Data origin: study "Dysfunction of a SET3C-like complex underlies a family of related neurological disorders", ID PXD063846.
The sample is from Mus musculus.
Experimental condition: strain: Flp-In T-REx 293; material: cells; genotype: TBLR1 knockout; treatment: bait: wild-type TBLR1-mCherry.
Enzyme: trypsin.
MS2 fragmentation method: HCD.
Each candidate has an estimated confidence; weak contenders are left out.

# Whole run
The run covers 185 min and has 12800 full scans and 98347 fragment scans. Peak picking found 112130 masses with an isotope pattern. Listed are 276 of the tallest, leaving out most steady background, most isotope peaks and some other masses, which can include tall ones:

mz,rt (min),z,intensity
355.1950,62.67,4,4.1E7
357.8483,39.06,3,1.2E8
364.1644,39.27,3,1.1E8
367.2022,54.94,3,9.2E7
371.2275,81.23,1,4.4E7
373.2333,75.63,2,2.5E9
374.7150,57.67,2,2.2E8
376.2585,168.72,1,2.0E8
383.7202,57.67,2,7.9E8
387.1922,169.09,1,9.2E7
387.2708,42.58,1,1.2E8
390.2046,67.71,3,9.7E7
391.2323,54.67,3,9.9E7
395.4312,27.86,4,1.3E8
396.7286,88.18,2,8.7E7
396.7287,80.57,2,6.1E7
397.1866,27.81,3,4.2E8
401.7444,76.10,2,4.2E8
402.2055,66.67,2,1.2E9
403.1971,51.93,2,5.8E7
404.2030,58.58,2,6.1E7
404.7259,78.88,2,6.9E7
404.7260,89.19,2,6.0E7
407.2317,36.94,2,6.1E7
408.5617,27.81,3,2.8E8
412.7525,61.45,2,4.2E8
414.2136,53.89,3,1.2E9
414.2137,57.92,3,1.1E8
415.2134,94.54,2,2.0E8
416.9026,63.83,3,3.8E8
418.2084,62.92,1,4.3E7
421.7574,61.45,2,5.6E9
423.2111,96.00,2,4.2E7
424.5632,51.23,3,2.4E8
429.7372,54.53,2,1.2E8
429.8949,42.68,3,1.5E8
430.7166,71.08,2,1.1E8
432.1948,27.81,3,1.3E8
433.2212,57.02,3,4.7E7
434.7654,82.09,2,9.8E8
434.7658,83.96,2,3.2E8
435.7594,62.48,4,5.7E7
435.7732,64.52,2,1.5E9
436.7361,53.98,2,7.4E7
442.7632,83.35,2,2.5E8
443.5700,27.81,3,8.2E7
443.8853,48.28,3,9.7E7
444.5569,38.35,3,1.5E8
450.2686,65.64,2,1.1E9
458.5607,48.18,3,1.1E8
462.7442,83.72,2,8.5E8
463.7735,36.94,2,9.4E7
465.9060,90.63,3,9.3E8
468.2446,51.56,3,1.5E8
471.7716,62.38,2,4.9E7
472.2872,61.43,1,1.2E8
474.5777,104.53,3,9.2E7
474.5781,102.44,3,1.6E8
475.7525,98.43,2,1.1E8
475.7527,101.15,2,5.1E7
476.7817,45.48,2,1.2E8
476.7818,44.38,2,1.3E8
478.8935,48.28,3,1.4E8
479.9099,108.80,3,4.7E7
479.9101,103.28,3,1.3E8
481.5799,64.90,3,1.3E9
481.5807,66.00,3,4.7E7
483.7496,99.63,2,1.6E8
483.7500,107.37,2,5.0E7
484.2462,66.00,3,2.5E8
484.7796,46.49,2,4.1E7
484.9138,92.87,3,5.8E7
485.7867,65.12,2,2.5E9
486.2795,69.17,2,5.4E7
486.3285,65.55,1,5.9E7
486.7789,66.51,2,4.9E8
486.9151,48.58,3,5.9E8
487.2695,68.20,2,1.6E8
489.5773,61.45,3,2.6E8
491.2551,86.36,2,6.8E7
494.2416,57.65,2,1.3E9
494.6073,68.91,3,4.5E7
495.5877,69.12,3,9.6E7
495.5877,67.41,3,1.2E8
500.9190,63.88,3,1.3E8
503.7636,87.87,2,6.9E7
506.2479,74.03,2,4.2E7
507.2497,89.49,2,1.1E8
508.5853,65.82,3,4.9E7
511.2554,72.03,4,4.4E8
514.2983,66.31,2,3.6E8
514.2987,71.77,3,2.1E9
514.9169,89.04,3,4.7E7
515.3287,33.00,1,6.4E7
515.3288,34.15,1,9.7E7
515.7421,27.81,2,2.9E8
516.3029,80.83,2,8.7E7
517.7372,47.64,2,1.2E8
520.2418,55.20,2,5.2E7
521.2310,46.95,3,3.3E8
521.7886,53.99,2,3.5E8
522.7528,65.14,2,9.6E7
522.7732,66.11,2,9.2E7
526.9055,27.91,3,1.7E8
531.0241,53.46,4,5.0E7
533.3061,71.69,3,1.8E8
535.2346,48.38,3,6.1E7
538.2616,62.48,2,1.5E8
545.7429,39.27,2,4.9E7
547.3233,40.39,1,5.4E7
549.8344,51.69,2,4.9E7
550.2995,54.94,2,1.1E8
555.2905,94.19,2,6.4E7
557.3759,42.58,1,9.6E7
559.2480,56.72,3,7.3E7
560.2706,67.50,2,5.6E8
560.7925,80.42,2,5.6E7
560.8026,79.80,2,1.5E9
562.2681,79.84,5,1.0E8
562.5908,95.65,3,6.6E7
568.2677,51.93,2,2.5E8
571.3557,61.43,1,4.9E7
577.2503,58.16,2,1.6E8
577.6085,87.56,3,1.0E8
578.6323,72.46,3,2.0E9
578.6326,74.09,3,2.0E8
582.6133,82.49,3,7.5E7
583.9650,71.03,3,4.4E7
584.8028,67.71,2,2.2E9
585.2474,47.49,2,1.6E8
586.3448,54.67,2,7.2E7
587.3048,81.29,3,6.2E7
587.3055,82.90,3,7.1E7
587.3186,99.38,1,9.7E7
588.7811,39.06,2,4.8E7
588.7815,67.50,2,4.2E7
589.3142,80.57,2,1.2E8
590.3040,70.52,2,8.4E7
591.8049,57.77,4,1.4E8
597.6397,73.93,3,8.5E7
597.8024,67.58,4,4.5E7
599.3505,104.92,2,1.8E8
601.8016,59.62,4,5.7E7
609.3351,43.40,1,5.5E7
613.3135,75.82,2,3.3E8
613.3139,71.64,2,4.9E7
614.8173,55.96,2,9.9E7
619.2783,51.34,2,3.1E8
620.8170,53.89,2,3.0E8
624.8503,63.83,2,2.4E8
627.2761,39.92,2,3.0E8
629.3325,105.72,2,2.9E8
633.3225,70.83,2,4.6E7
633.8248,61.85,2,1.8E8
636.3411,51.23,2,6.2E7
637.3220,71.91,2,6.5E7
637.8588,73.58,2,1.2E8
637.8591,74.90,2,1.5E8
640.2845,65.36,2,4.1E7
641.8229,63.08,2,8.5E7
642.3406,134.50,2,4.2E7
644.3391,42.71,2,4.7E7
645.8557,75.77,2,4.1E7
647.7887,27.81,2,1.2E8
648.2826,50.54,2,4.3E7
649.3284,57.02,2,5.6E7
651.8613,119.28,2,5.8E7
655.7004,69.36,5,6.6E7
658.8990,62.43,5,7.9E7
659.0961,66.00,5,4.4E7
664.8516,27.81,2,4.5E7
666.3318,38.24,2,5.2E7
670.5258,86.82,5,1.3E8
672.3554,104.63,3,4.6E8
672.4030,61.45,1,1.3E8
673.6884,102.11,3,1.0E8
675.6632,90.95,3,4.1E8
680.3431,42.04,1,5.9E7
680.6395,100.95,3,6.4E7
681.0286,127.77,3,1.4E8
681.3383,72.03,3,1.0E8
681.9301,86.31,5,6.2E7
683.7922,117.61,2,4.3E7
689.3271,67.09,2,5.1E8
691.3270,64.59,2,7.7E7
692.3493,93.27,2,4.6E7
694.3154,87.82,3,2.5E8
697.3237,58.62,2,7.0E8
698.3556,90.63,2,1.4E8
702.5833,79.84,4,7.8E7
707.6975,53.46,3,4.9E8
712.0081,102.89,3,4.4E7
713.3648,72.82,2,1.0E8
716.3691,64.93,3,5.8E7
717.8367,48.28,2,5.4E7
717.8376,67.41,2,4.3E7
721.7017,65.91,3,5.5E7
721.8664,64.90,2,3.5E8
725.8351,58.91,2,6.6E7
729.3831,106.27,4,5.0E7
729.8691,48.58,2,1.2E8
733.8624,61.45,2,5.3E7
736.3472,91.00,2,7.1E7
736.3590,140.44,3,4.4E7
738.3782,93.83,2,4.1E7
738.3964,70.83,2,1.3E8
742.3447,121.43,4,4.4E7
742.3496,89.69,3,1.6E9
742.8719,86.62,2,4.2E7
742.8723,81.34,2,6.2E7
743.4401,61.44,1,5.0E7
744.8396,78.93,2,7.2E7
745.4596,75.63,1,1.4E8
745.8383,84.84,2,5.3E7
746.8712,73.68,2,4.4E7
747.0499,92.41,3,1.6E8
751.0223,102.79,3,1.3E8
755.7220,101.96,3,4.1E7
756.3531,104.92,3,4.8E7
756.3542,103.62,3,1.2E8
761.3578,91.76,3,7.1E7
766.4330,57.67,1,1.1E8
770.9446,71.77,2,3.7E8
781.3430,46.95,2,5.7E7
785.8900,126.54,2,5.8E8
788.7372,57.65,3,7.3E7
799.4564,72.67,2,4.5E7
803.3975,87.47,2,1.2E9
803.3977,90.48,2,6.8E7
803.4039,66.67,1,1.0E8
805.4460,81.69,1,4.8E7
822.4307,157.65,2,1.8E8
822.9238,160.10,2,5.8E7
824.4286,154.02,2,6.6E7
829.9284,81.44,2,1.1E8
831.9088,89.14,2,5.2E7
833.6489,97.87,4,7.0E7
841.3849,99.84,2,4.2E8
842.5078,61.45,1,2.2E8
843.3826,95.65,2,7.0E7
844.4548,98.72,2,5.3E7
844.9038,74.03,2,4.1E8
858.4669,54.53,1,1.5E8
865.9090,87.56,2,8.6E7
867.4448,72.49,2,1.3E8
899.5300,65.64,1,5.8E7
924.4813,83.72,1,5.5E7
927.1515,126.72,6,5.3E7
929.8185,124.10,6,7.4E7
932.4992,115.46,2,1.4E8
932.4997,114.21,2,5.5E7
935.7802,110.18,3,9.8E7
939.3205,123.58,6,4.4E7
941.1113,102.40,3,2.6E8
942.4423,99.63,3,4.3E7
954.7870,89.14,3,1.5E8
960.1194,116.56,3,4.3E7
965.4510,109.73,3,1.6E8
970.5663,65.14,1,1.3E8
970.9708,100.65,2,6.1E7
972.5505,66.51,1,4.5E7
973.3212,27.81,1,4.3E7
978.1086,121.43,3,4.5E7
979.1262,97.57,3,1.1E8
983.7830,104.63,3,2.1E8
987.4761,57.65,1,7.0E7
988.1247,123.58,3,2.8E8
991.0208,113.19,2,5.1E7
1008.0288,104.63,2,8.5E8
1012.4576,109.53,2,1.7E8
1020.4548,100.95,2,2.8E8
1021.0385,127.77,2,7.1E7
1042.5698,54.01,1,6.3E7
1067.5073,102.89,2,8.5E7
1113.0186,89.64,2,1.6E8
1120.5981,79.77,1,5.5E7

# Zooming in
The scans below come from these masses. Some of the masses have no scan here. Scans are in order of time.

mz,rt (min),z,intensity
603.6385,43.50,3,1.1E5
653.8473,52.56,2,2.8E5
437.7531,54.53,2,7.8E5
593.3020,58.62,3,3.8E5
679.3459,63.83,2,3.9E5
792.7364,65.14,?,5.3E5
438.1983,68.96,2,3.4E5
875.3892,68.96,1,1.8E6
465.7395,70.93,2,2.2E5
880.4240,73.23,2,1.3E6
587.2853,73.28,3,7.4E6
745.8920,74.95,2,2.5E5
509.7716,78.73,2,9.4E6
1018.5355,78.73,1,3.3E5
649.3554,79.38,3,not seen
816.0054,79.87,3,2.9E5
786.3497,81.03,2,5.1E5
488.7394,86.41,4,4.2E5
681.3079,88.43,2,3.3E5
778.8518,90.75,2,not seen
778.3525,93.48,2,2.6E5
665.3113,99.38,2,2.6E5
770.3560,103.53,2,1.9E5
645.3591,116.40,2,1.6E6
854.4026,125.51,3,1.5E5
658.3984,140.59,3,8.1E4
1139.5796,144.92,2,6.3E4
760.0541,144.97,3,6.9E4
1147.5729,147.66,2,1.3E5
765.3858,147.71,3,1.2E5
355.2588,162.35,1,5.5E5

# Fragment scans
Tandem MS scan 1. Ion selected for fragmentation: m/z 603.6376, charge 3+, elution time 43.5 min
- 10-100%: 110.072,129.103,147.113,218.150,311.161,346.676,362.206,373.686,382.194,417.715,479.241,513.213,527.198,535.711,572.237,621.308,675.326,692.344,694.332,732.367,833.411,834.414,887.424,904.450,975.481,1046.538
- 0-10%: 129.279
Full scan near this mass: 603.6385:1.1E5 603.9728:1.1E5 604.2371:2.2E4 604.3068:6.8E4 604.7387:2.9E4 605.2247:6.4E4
Top candidate: QHAAAAAAAAAATNQQGSAK - 0.99
Fragment assignments: imm H at 110.072 | y1-H2O at 129.103 | y1 at 147.113 | y2 at 218.150 | b7^2 at 311.161 | b8^2 at 346.676 | y4 at 362.206 | b9-NH3^2 at 373.686 | b9^2 at 382.194 | b10^2 at 417.715 | b5 at 479.241 | b7 at 621.308 | b8-NH3 at 675.326 | b8 at 692.344 | y7 at 732.367 | y8 at 833.411 | b10 at 834.414 | y9-NH3 at 887.424 | y9 at 904.450 | y10 at 975.481 | y11 at 1046.538

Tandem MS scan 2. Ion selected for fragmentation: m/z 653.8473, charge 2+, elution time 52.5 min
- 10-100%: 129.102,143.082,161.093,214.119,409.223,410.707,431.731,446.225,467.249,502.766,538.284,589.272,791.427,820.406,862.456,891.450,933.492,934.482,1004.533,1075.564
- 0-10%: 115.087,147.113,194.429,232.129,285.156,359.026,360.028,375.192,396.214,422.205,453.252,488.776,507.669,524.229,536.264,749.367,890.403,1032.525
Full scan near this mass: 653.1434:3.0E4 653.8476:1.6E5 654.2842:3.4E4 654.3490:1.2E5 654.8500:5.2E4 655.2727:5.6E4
Top candidate: LAQQHAAAAAAAAAA - 0.90
Fragment assignments: y2-H2O at 143.082 | y2 at 161.093 | y3-H2O at 214.119 | y3 at 232.129 | y4-H2O at 285.156 | b8^2 at 396.214 | b9^2 at 431.731 | b10^2 at 467.249 | b11^2 at 502.766 | b12^2 at 538.284 | b8 at 791.427 | b9 at 862.456 | b10 at 933.492 | b11 at 1004.533 | b12 at 1075.564

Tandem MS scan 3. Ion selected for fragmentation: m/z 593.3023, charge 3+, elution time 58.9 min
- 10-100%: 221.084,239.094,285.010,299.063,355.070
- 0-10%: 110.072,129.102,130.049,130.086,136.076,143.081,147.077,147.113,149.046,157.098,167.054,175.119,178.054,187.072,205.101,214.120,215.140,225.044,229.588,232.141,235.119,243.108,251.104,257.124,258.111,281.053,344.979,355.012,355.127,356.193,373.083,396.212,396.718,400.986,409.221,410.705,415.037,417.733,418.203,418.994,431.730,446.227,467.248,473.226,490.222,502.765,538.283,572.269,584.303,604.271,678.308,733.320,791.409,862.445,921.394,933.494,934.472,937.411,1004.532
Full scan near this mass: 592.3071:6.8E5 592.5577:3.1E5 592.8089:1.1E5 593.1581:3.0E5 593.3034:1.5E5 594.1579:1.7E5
Against scan 2, this peptide measures about 471.21 Da heavier. Recurring here: that scan's b8^2, b9, b9^2, b10, b10^2, b11, b11^2 and b12^2.
Top candidate: LAQQHAAAAAAAAAATNQQ - 0.85
Fragment assignments: imm H at 110.072 | y1-NH3 at 130.049 | y1 at 147.077 | y2-H2O at 257.124 | y2-NH3 at 258.111 | b8^2 at 396.212 | b9^2 at 431.730 | b10^2 at 467.248 | y4 at 490.222 | b11^2 at 502.765 | b12^2 at 538.283 | b8 at 791.409 | b9 at 862.445 | b10 at 933.494 | b11 at 1004.532

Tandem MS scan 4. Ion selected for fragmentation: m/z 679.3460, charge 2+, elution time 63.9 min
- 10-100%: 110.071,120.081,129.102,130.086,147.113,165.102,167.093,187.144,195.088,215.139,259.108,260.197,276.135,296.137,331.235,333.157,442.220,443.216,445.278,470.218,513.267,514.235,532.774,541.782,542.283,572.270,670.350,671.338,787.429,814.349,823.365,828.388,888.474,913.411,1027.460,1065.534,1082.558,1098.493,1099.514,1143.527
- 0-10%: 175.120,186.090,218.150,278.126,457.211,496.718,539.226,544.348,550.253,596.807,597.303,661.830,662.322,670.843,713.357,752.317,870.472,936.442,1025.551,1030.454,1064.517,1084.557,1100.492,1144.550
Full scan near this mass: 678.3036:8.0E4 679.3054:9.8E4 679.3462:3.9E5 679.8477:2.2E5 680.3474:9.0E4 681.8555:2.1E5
Top candidate: FQGHTNEVNAIK - 0.99
Fragment assignments: imm H at 110.071 | imm F at 120.081 | y1-H2O at 129.102 | y1-NH3 at 130.086 | y1 at 147.113 | internal GH-CO at 167.093 | internal GH at 195.088 | b2-NH3 at 259.108 | y2 at 260.197 | b2 at 276.135 | internal GHT-H2O at 278.126 | internal GHT at 296.137 | y3 at 331.235 | b3 at 333.157 | a4 at 442.220 | y4 at 445.278 | b8^2 at 457.211 | b4 at 470.218 | y9^2 at 513.267 | b9^2 at 514.235 | y10-H2O^2 at 532.774 | y10^2 at 541.782 | y10^2 iso1 at 542.283 | y5 at 544.348 | y11-H2O^2 at 596.807 | y11-NH3^2 at 597.303 | precursor-H2O^2 at 670.350 | precursor-NH3^2 at 670.843 | y7 at 787.429 | b7 at 814.349 | y8-H2O at 870.472 | y8 at 888.474 | b8 at 913.411 | y9 at 1025.551 | b9 at 1027.460 | y10-NH3 at 1065.534 | y10 at 1082.558 | b10 at 1098.493

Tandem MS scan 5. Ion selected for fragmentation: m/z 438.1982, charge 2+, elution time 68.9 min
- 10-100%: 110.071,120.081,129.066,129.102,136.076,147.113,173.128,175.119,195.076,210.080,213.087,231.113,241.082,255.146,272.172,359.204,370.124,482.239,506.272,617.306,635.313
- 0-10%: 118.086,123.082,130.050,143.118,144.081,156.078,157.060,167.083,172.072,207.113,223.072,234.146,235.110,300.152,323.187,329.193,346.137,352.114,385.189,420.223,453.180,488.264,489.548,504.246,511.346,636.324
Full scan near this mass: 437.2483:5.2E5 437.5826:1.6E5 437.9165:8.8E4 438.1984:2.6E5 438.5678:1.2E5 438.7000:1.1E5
Top candidate: [-17.0265]-QEEFSPR - 0.98
Fragment assignments: imm F at 120.081 | y1 at 175.119 | a2 at 213.087 | b2-H2O at 223.072 | b2 at 241.082 | y2-NH3 at 255.146 | y2 at 272.172 | b3-H2O at 352.114 | y3 at 359.204 | b3 at 370.124 | y4-H2O at 488.264 | y4 at 506.272 | y5-H2O at 617.306 | y5 at 635.313

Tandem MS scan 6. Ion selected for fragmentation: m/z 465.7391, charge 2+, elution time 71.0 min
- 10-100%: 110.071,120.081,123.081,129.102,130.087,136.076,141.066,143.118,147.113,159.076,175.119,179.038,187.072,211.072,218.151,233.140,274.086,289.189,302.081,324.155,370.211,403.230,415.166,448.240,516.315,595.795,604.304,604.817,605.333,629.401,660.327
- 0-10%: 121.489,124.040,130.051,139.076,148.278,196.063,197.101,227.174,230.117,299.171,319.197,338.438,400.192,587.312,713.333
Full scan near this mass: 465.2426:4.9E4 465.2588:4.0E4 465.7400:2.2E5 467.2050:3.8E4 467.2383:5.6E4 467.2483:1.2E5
Top candidate: [+26.0157]-DC[+57.0215]LINAAK - 0.90
Fragment assignments: y1-H2O at 129.102 | y1-NH3 at 130.087 | y1 at 147.113 | y2 at 218.151 | a2 at 274.086 | y3 at 289.189 | internal INA at 299.171 | b2 at 302.081 | internal INAA at 370.211 | y4 at 403.230 | b3 at 415.166 | y5 at 516.315 | y6 at 629.401 | b6 at 713.333

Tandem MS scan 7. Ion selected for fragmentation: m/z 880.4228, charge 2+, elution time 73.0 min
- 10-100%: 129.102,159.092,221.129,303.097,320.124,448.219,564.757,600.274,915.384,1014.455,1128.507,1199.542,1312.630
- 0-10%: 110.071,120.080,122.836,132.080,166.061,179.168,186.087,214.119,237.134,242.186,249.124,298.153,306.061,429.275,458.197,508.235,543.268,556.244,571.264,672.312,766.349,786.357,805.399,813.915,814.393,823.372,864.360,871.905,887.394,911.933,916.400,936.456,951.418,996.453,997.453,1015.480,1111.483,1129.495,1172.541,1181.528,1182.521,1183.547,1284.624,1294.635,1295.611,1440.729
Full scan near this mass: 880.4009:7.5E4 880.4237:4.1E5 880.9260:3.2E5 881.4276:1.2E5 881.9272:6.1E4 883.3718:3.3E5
Top candidate: TFQGHTNEVNAIKWD - 0.99
Fragment assignments: imm H at 110.071 | imm F at 120.080 | imm W at 159.092 | internal QG at 186.087 | internal VN at 214.119 | a2 at 221.129 | internal IK at 242.186 | b2 at 249.124 | y2 at 320.124 | y3 at 448.219 | b8^2 at 458.197 | a5 at 543.268 | b10-NH3^2 at 556.244 | b10^2 at 564.757 | b5 at 571.264 | b11^2 at 600.274 | b6 at 672.312 | b7 at 786.357 | b14-NH3^2 at 805.399 | b14^2 at 813.915 | precursor-NH3^2 at 871.905 | b8 at 915.384 | b9-H2O at 996.453 | b9-NH3 at 997.453 | b9 at 1014.455 | b10-NH3 at 1111.483 | b10 at 1128.507 | b11-H2O at 1181.528 | b11-NH3 at 1182.521 | b11 at 1199.542 | b12-H2O at 1294.635 | b12-NH3 at 1295.611 | b12 at 1312.630 | b13 at 1440.729

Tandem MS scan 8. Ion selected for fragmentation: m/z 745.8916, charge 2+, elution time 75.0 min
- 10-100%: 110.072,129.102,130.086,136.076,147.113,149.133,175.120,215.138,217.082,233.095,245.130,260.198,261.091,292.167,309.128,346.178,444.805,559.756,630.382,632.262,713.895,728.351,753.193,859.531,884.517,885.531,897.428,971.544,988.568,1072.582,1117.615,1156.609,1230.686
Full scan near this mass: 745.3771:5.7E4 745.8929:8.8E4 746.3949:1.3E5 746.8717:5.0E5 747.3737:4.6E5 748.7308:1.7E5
Top candidate: [+42.0106]-MSLEETKEQILK - 0.70
Fragment assignments: y1-H2O at 129.102 | y1-NH3 at 130.086 | y1 at 147.113 | a2 at 233.095 | y2 at 260.198 | b2 at 261.091 | a3 at 346.178 | b9^2 at 559.756 | y5 at 630.382 | b5 at 632.262 | y7 at 859.531 | y8-NH3 at 971.544 | y8 at 988.568 | y9 at 1117.615 | y10 at 1230.686

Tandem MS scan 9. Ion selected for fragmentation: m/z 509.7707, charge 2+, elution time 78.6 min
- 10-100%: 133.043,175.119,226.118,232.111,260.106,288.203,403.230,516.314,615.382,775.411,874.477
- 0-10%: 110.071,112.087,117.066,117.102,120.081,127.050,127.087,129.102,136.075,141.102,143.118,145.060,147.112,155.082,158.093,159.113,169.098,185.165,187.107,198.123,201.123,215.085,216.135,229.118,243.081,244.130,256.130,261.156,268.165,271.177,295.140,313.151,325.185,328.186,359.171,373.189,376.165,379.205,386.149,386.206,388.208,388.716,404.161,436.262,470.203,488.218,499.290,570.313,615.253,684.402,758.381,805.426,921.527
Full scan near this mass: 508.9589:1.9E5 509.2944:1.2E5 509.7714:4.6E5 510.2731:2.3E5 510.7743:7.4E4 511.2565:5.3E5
Top candidate: GSVC[+57.0215]VLDLR - 0.99
Fragment assignments: imm R-NH3 at 112.087 | a2 at 117.066 | b2-H2O at 127.050 | imm C(cam) at 133.043 | b2 at 145.060 | y1-NH3 at 158.093 | internal SV-CO at 159.113 | internal SV-H2O at 169.098 | y1 at 175.119 | internal SV at 187.107 | internal LD-CO at 201.123 | a3 at 216.135 | b3-H2O at 226.118 | internal LD at 229.118 | internal VC[+57.0215]-CO at 232.111 | b3 at 244.130 | internal VC[+57.0215] at 260.106 | y2-NH3 at 271.177 | y2 at 288.203 | internal VLD at 328.186 | internal VC[+57.0215]V at 359.171 | internal C[+57.0215]VL at 373.189 | a4 at 376.165 | y6-H2O^2 at 379.205 | b4-H2O at 386.149 | y3-NH3 at 386.206 | y6^2 at 388.208 | y3 at 403.230 | b4 at 404.161 | internal C[+57.0215]VLD at 488.218 | y4-NH3 at 499.290 | y4 at 516.314 | y5 at 615.382 | y6-NH3 at 758.381 | y6 at 775.411 | y7 at 874.477

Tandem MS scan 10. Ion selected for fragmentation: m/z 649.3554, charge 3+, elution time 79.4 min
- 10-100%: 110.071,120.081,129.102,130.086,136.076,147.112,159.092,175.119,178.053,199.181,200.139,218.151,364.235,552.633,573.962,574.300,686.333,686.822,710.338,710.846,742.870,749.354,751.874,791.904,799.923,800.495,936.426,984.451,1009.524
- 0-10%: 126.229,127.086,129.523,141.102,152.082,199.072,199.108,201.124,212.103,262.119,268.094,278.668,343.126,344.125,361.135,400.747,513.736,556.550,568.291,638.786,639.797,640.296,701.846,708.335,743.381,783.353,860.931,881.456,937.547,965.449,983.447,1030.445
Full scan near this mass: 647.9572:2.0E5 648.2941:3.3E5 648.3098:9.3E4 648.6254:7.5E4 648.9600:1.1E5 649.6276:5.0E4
Top candidate: LLHEM[+15.9949]QIQHPTASLIAK - 0.80; else LLHEM[+15.9949]QIQHPTASIIAK - 0.05
Fragment assignments for the first candidate: imm H at 110.071 | y1-H2O at 129.102 | y1-NH3 at 130.086 | y1 at 147.112 | a2 at 199.181 | y2-H2O at 200.139 | y2-NH3 at 201.124 | y2 at 218.151 | b3 at 364.235 | y8^2 at 400.747 | b13-H2O^2 at 742.870 | b13^2 at 751.874 | y14^2 at 791.904 | y8 at 800.495 | b7 at 881.456 | y9 at 937.547 | b8 at 1009.524

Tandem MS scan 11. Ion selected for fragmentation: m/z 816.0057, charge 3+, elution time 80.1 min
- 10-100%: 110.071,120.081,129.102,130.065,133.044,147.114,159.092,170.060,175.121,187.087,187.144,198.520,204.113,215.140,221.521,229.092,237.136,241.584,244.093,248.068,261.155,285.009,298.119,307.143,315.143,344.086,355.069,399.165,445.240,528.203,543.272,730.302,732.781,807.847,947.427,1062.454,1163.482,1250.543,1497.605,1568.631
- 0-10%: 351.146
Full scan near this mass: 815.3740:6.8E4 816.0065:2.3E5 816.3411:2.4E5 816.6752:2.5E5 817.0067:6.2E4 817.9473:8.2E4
Top candidate: WQSNNTFASC[+57.0215]STDMC[+57.0215]IHVC[+57.0215]K - 0.99
Fragment assignments: imm H at 110.071 | imm F at 120.081 | y1-H2O at 129.102 | imm C(cam) at 133.044 | y1 at 147.114 | imm W at 159.092 | internal NN at 229.092 | internal HV at 237.136 | b2-NH3 at 298.119 | y2 at 307.143 | b2 at 315.143 | y4 at 543.272 | y7 at 947.427 | y8 at 1062.454 | y9 at 1163.482 | y10 at 1250.543 | y12 at 1497.605 | y13 at 1568.631

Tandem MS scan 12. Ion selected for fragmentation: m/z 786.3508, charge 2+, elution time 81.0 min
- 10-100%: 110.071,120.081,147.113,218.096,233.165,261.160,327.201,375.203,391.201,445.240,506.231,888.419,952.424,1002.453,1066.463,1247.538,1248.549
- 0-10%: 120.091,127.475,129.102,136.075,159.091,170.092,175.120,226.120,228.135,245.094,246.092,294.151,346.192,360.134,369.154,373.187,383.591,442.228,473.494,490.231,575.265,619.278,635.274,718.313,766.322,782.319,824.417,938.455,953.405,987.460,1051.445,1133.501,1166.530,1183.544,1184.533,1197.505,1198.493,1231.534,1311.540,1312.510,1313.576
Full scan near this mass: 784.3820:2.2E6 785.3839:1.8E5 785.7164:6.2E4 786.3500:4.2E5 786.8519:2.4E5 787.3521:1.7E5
Top candidate: FINMNGLM[+15.9949]EDPM[+15.9949]K - 0.99
Fragment assignments: imm F at 120.081 | y1-H2O at 129.102 | y1 at 147.113 | internal NM-CO at 218.096 | internal IN at 228.135 | a2 at 233.165 | internal PM[+15.9949] at 245.094 | internal NM at 246.092 | b2 at 261.160 | y2 at 294.151 | y3-CH4SO at 327.201 | internal NMN at 360.134 | b3 at 375.203 | y3 at 391.201 | y4-CH4SO at 442.228 | y4 at 506.231 | y5 at 635.274 | y6-CH4SO at 718.313 | y6 at 782.319 | y8-CH4SO at 888.419 | y8 at 952.424 | b9 at 1066.463 | y10-CH4SO at 1133.501 | y10 at 1197.505 | y11-CH4SO at 1247.538 | y11-CH4SO iso1 at 1248.549 | y11 at 1311.540

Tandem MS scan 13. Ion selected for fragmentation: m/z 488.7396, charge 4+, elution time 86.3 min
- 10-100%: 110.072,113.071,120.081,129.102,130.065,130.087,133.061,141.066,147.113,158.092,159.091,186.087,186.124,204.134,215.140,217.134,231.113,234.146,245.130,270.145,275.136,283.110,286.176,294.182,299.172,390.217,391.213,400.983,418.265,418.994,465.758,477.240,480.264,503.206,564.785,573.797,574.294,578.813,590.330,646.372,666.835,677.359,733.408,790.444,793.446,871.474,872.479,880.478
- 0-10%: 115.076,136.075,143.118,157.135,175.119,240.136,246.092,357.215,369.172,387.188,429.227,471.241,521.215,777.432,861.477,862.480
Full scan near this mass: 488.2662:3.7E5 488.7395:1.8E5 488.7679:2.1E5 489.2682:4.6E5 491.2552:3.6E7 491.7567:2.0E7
Top candidate: QFMNVWTDHEKEIFK - 0.99
Fragment assignments: imm H at 110.072 | imm F at 120.081 | y1-H2O at 129.102 | y1-NH3 at 130.087 | y1 at 147.113 | imm W at 159.091 | y3^2 at 204.134 | y2 at 294.182 | internal EKE at 387.188 | y7^2 at 465.758 | b4-H2O at 503.206 | b4 at 521.215 | y9-H2O^2 at 564.785 | y9^2 at 573.797 | y9^2 iso1 at 574.294 | y10^2 at 666.835 | y6 at 793.446
Likely interfering peptide: NALSSLWGK (2+, m/z 488.27): b2 at 186.087 | b3 at 299.172 | y3 at 390.217 | y5 at 590.330 | y6 at 677.359 | y7 at 790.444

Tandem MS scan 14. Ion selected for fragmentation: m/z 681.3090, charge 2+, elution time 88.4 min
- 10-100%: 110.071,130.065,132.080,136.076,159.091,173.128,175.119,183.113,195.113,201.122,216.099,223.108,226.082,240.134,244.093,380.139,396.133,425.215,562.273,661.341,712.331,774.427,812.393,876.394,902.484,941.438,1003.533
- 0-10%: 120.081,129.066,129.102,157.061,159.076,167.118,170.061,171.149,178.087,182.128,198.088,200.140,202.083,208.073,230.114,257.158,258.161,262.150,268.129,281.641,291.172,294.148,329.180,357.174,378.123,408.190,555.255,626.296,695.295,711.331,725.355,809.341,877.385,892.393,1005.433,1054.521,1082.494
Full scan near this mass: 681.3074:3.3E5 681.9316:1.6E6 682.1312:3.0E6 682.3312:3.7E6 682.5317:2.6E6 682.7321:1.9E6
Top candidate: [+42.0106]-NSLESYAFNM[+15.9949]K - 0.75
Fragment assignments: imm F at 120.081 | a1 at 129.066 | y1-H2O at 129.102 | imm Y at 136.076 | b1 at 157.061 | a2 at 216.099 | b2-H2O at 226.082 | b2 at 244.093 | y2 at 294.148 | a3 at 329.180 | b3 at 357.174 | y3 at 408.190 | y4 at 555.255 | y5 at 626.296 | y7-CH4SO at 812.393 | y7 at 876.394 | y8-CH4SO at 941.438 | y8 at 1005.433 | y9-CH4SO at 1054.521

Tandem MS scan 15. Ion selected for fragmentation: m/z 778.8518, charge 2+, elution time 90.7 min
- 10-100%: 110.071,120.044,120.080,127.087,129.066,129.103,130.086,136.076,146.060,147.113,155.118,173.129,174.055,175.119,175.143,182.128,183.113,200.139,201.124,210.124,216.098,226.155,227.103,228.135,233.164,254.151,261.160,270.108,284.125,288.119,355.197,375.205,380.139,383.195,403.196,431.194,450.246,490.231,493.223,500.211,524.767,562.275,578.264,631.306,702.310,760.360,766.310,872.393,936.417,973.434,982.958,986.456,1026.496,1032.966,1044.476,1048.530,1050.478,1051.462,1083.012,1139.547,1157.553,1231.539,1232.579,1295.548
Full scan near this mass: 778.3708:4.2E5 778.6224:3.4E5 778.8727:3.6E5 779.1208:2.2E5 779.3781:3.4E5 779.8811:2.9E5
Top candidate: FINMNGLM[+15.9949]EDPMK at M+1 - 0.98
Fragment assignments: imm F at 120.080 | y1-H2O at 129.103 | y1-NH3 at 130.086 | y1 at 147.113 | a2 at 233.164 | b2 at 261.160 | b3 at 375.205 | y7-H2O^2 at 431.194 | y4 at 490.231 | y6-CH4SO at 702.310 | y6 at 766.310 | y8 at 936.417 | y9 at 1050.478 | y11-CH4SO at 1231.539 | y11 at 1295.548

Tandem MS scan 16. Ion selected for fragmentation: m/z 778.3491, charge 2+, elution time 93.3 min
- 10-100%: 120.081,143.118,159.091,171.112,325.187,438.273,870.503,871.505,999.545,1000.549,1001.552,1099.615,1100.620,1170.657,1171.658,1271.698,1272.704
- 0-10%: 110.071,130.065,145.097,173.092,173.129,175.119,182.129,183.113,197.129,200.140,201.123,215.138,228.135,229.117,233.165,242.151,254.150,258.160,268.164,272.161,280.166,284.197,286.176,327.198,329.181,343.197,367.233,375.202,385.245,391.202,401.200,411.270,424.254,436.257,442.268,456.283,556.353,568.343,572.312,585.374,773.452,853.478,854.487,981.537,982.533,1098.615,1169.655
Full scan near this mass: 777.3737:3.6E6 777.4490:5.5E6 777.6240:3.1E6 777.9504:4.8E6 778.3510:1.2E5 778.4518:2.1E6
Top candidate: FINMNGLMEDPM[+15.9949]K - 0.55
Fragment assignments: imm F at 120.081 | a2 at 233.165 | b3 at 375.202 | y3 at 391.202
Likely interfering peptide: GIITAVEPSTPTVLR (2+, m/z 777.45): b2 at 171.112 | y1 at 175.119 | b3 at 284.197 | b4 at 385.245 | b5 at 456.283 | y5 at 585.374 | y7 at 773.452 | y8 at 870.503 | y9 at 999.545 | y10 at 1098.615 | y11 at 1169.655

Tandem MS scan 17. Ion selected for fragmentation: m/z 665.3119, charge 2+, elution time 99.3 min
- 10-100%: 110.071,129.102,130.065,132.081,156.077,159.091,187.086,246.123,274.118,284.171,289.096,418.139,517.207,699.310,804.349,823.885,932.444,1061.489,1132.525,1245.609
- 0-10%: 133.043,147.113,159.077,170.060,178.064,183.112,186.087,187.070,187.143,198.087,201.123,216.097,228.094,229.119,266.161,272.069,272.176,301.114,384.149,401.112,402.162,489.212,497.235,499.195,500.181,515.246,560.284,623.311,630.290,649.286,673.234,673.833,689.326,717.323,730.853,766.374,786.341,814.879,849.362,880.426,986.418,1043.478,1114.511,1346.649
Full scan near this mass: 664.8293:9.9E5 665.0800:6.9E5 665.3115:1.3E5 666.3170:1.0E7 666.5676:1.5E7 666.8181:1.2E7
Top candidate: unknown

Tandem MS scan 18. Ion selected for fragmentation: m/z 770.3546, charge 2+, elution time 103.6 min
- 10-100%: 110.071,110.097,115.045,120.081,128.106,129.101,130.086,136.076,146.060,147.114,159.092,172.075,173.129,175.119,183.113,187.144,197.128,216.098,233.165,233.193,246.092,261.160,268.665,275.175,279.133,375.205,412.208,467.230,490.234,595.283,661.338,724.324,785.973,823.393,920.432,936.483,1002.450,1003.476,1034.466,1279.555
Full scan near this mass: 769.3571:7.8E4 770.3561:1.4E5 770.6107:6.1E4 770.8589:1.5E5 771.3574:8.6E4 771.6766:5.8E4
Compared with scan 12, this peptide measures about 31.99 Da lighter. Shared peaks include that scan's b2, b3 and y1. Shifted by that mass: scan 12's y8 to 920.432, y11 to 1279.555.
Top candidate: FINMNGLMEDPMK - 0.99
Fragment assignments: imm F at 120.081 | y1-H2O at 129.101 | y1-NH3 at 130.086 | y1 at 147.114 | a2 at 233.165 | b2 at 261.160 | b3 at 375.205 | y4 at 490.234 | y8 at 920.432 | y9 at 1034.466 | y11 at 1279.555

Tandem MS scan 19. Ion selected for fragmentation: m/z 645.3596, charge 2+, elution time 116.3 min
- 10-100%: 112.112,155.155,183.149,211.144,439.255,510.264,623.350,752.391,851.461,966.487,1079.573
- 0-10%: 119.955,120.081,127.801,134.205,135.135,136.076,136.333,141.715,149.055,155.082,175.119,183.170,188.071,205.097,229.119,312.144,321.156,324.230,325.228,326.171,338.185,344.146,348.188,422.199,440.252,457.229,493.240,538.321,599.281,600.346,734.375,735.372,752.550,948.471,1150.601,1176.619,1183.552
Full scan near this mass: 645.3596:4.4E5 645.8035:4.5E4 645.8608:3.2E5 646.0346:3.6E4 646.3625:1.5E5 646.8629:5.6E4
Top candidate: [+26.0157]-LALDVEIATYR - 0.85
Fragment assignments: a1 at 112.112 | imm Y at 136.076 | y1 at 175.119 | a2 at 183.149 | b2 at 211.144 | internal LD at 229.119 | y2-NH3 at 321.156 | b3 at 324.230 | y2 at 338.185 | internal DVE at 344.146 | y3-NH3 at 422.199 | b4 at 439.255 | internal LDVE at 457.229 | y4-NH3 at 493.240 | y4 at 510.264 | b5 at 538.321 | y5 at 623.350 | y6-H2O at 734.375 | y6-NH3 at 735.372 | y6 at 752.391 | y7 at 851.461 | y8-H2O at 948.471 | y8 at 966.487 | y9 at 1079.573 | y10 at 1150.601

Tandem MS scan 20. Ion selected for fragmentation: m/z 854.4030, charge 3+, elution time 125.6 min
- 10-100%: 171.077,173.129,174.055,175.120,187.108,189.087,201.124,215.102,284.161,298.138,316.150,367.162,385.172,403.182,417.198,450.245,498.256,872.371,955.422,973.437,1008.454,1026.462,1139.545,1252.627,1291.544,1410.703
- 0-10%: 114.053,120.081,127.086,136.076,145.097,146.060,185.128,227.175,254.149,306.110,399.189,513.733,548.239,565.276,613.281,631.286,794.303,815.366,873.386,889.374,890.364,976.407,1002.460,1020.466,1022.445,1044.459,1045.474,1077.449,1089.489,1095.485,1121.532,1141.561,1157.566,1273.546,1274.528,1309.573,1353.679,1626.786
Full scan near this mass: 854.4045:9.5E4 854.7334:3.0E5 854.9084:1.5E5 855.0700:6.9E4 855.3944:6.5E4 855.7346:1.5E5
Top candidate: DVTSLDWNSDGTLLATGSYDGFAR - 0.90
Fragment assignments: imm F at 120.081 | imm Y at 136.076 | internal TS-H2O at 171.077 | internal VT-CO at 173.129 | y1 at 175.120 | internal LA at 185.128 | a2 at 187.108 | internal TS at 189.087 | internal VT at 201.124 | b2 at 215.102 | internal LL at 227.175 | b3-H2O at 298.138 | b3 at 316.150 | b4-H2O at 385.172 | b4 at 403.182 | internal TSLD at 417.198 | y4 at 450.245 | b5-H2O at 498.256 | y10-H2O^2 at 513.733 | y5-NH3 at 548.239 | y5 at 565.276 | b6-H2O at 613.281 | b6 at 631.286 | y7 at 815.366 | y9-H2O at 955.422 | y9 at 973.437 | y10-H2O at 1026.462 | y11-H2O at 1139.545 | y11 at 1157.566 | y12-H2O at 1252.627 | b12-H2O at 1273.546 | b12-NH3 at 1274.528 | b12 at 1291.544 | y13-H2O at 1353.679 | y14-H2O at 1410.703

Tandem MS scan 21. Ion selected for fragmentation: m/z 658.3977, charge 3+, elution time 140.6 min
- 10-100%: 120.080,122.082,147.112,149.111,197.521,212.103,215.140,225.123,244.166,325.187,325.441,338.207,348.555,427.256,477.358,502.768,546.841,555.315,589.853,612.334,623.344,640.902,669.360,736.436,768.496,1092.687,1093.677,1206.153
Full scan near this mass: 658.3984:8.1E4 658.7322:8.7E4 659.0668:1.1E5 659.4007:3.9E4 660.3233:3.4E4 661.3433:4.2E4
Top candidate: [+42.0106]-VTIAQGGVLPNIQAVLLPK - 0.40
Fragment assignments: y1 at 147.112 | internal PN at 212.103 | a2 at 215.140 | b2-H2O at 225.123 | y2 at 244.166 | internal LPN at 325.187 | b3-H2O at 338.207 | b4 at 427.256 | y10^2 at 546.841 | b5 at 555.315 | b6 at 612.334 | b7 at 669.360 | y7 at 768.496 | y10 at 1092.687

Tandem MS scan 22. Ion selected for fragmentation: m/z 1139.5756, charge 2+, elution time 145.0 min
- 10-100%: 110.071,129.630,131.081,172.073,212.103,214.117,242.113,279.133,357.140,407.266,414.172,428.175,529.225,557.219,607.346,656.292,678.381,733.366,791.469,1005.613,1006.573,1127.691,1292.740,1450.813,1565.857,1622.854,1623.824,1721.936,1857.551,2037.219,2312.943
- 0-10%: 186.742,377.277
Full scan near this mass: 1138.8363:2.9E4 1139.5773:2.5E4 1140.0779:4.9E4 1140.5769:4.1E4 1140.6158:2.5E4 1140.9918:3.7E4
Top candidate: [+26.0157]-SQDAEVGDGTTSVTLLAAEFLK - 0.85
Fragment assignments: a2 at 214.117 | b2 at 242.113 | b3 at 357.140 | y3 at 407.266 | b4 at 428.175 | a5 at 529.225 | b5 at 557.219 | y5 at 607.346 | b6 at 656.292 | y6 at 678.381 | y7 at 791.469 | y9 at 1005.613 | y12 at 1292.740 | y14 at 1450.813 | y15 at 1565.857 | y16 at 1622.854 | y17 at 1721.936

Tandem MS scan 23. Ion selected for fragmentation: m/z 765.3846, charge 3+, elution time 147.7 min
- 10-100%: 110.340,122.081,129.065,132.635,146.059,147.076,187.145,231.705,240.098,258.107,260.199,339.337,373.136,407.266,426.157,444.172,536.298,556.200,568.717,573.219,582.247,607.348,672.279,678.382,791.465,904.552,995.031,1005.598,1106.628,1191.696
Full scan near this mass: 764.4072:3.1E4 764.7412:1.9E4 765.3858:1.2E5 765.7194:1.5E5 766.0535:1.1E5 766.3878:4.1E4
Compared with scan 22, the neutral mass is about 16.00 Da heavier. Shared peaks include scan 22's y3, y5, y6, y7 and y9. Moved by the same mass: that scan's b2 to 258.107, b3 to 373.136, b4 to 444.172, b5 to 573.219, b6 to 672.279.
Top candidate: [+42.0106]-SQDAEVGDGTTSVTLLAAEFLK - 0.90
Fragment assignments: b2-H2O at 240.098 | b2 at 258.107 | y2 at 260.199 | b3 at 373.136 | y3 at 407.266 | b4-H2O at 426.157 | b4 at 444.172 | b5 at 573.219 | y5 at 607.348 | b6 at 672.279 | y6 at 678.382 | y7 at 791.465 | y8 at 904.552 | y9 at 1005.598 | y11 at 1191.696

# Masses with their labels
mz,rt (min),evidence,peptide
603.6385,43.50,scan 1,QHAAAAAAAAAATNQQGSAK
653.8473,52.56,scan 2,LAQQHAAAAAAAAAA
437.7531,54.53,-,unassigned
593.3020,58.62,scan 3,LAQQHAAAAAAAAAATNQQ
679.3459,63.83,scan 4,FQGHTNEVNAIK
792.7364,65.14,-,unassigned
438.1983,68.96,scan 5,[-17.0265]-QEEFSPR
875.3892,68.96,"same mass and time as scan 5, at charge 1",[-17.0265]-QEEFSPR
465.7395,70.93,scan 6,[+26.0157]-DC[+57.0215]LINAAK
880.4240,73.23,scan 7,TFQGHTNEVNAIKWD
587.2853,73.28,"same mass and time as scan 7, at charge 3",TFQGHTNEVNAIKWD
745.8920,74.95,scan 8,[+42.0106]-MSLEETKEQILK (uncertain)
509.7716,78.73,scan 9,GSVC[+57.0215]VLDLR
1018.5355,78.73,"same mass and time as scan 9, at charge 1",GSVC[+57.0215]VLDLR
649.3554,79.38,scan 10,LLHEM[+15.9949]QIQHPTASLIAK (I or L uncertain)
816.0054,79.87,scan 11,WQSNNTFASC[+57.0215]STDMC[+57.0215]IHVC[+57.0215]K
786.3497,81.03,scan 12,FINMNGLM[+15.9949]EDPM[+15.9949]K
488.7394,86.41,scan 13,QFMNVWTDHEKEIFK
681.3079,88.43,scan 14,[+42.0106]-NSLESYAFNM[+15.9949]K (uncertain)
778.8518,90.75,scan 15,FINMNGLM[+15.9949]EDPMK at M+1
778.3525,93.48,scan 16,FINMNGLMEDPM[+15.9949]K (uncertain)
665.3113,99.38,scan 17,unassigned
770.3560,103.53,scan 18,FINMNGLMEDPMK
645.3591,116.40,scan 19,[+26.0157]-LALDVEIATYR
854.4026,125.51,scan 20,DVTSLDWNSDGTLLATGSYDGFAR
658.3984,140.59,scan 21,[+42.0106]-VTIAQGGVLPNIQAVLLPK (only a guess)
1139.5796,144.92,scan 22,[+26.0157]-SQDAEVGDGTTSVTLLAAEFLK
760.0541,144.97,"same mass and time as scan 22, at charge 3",[+26.0157]-SQDAEVGDGTTSVTLLAAEFLK
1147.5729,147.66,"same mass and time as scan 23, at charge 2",[+42.0106]-SQDAEVGDGTTSVTLLAAEFLK
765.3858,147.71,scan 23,[+42.0106]-SQDAEVGDGTTSVTLLAAEFLK
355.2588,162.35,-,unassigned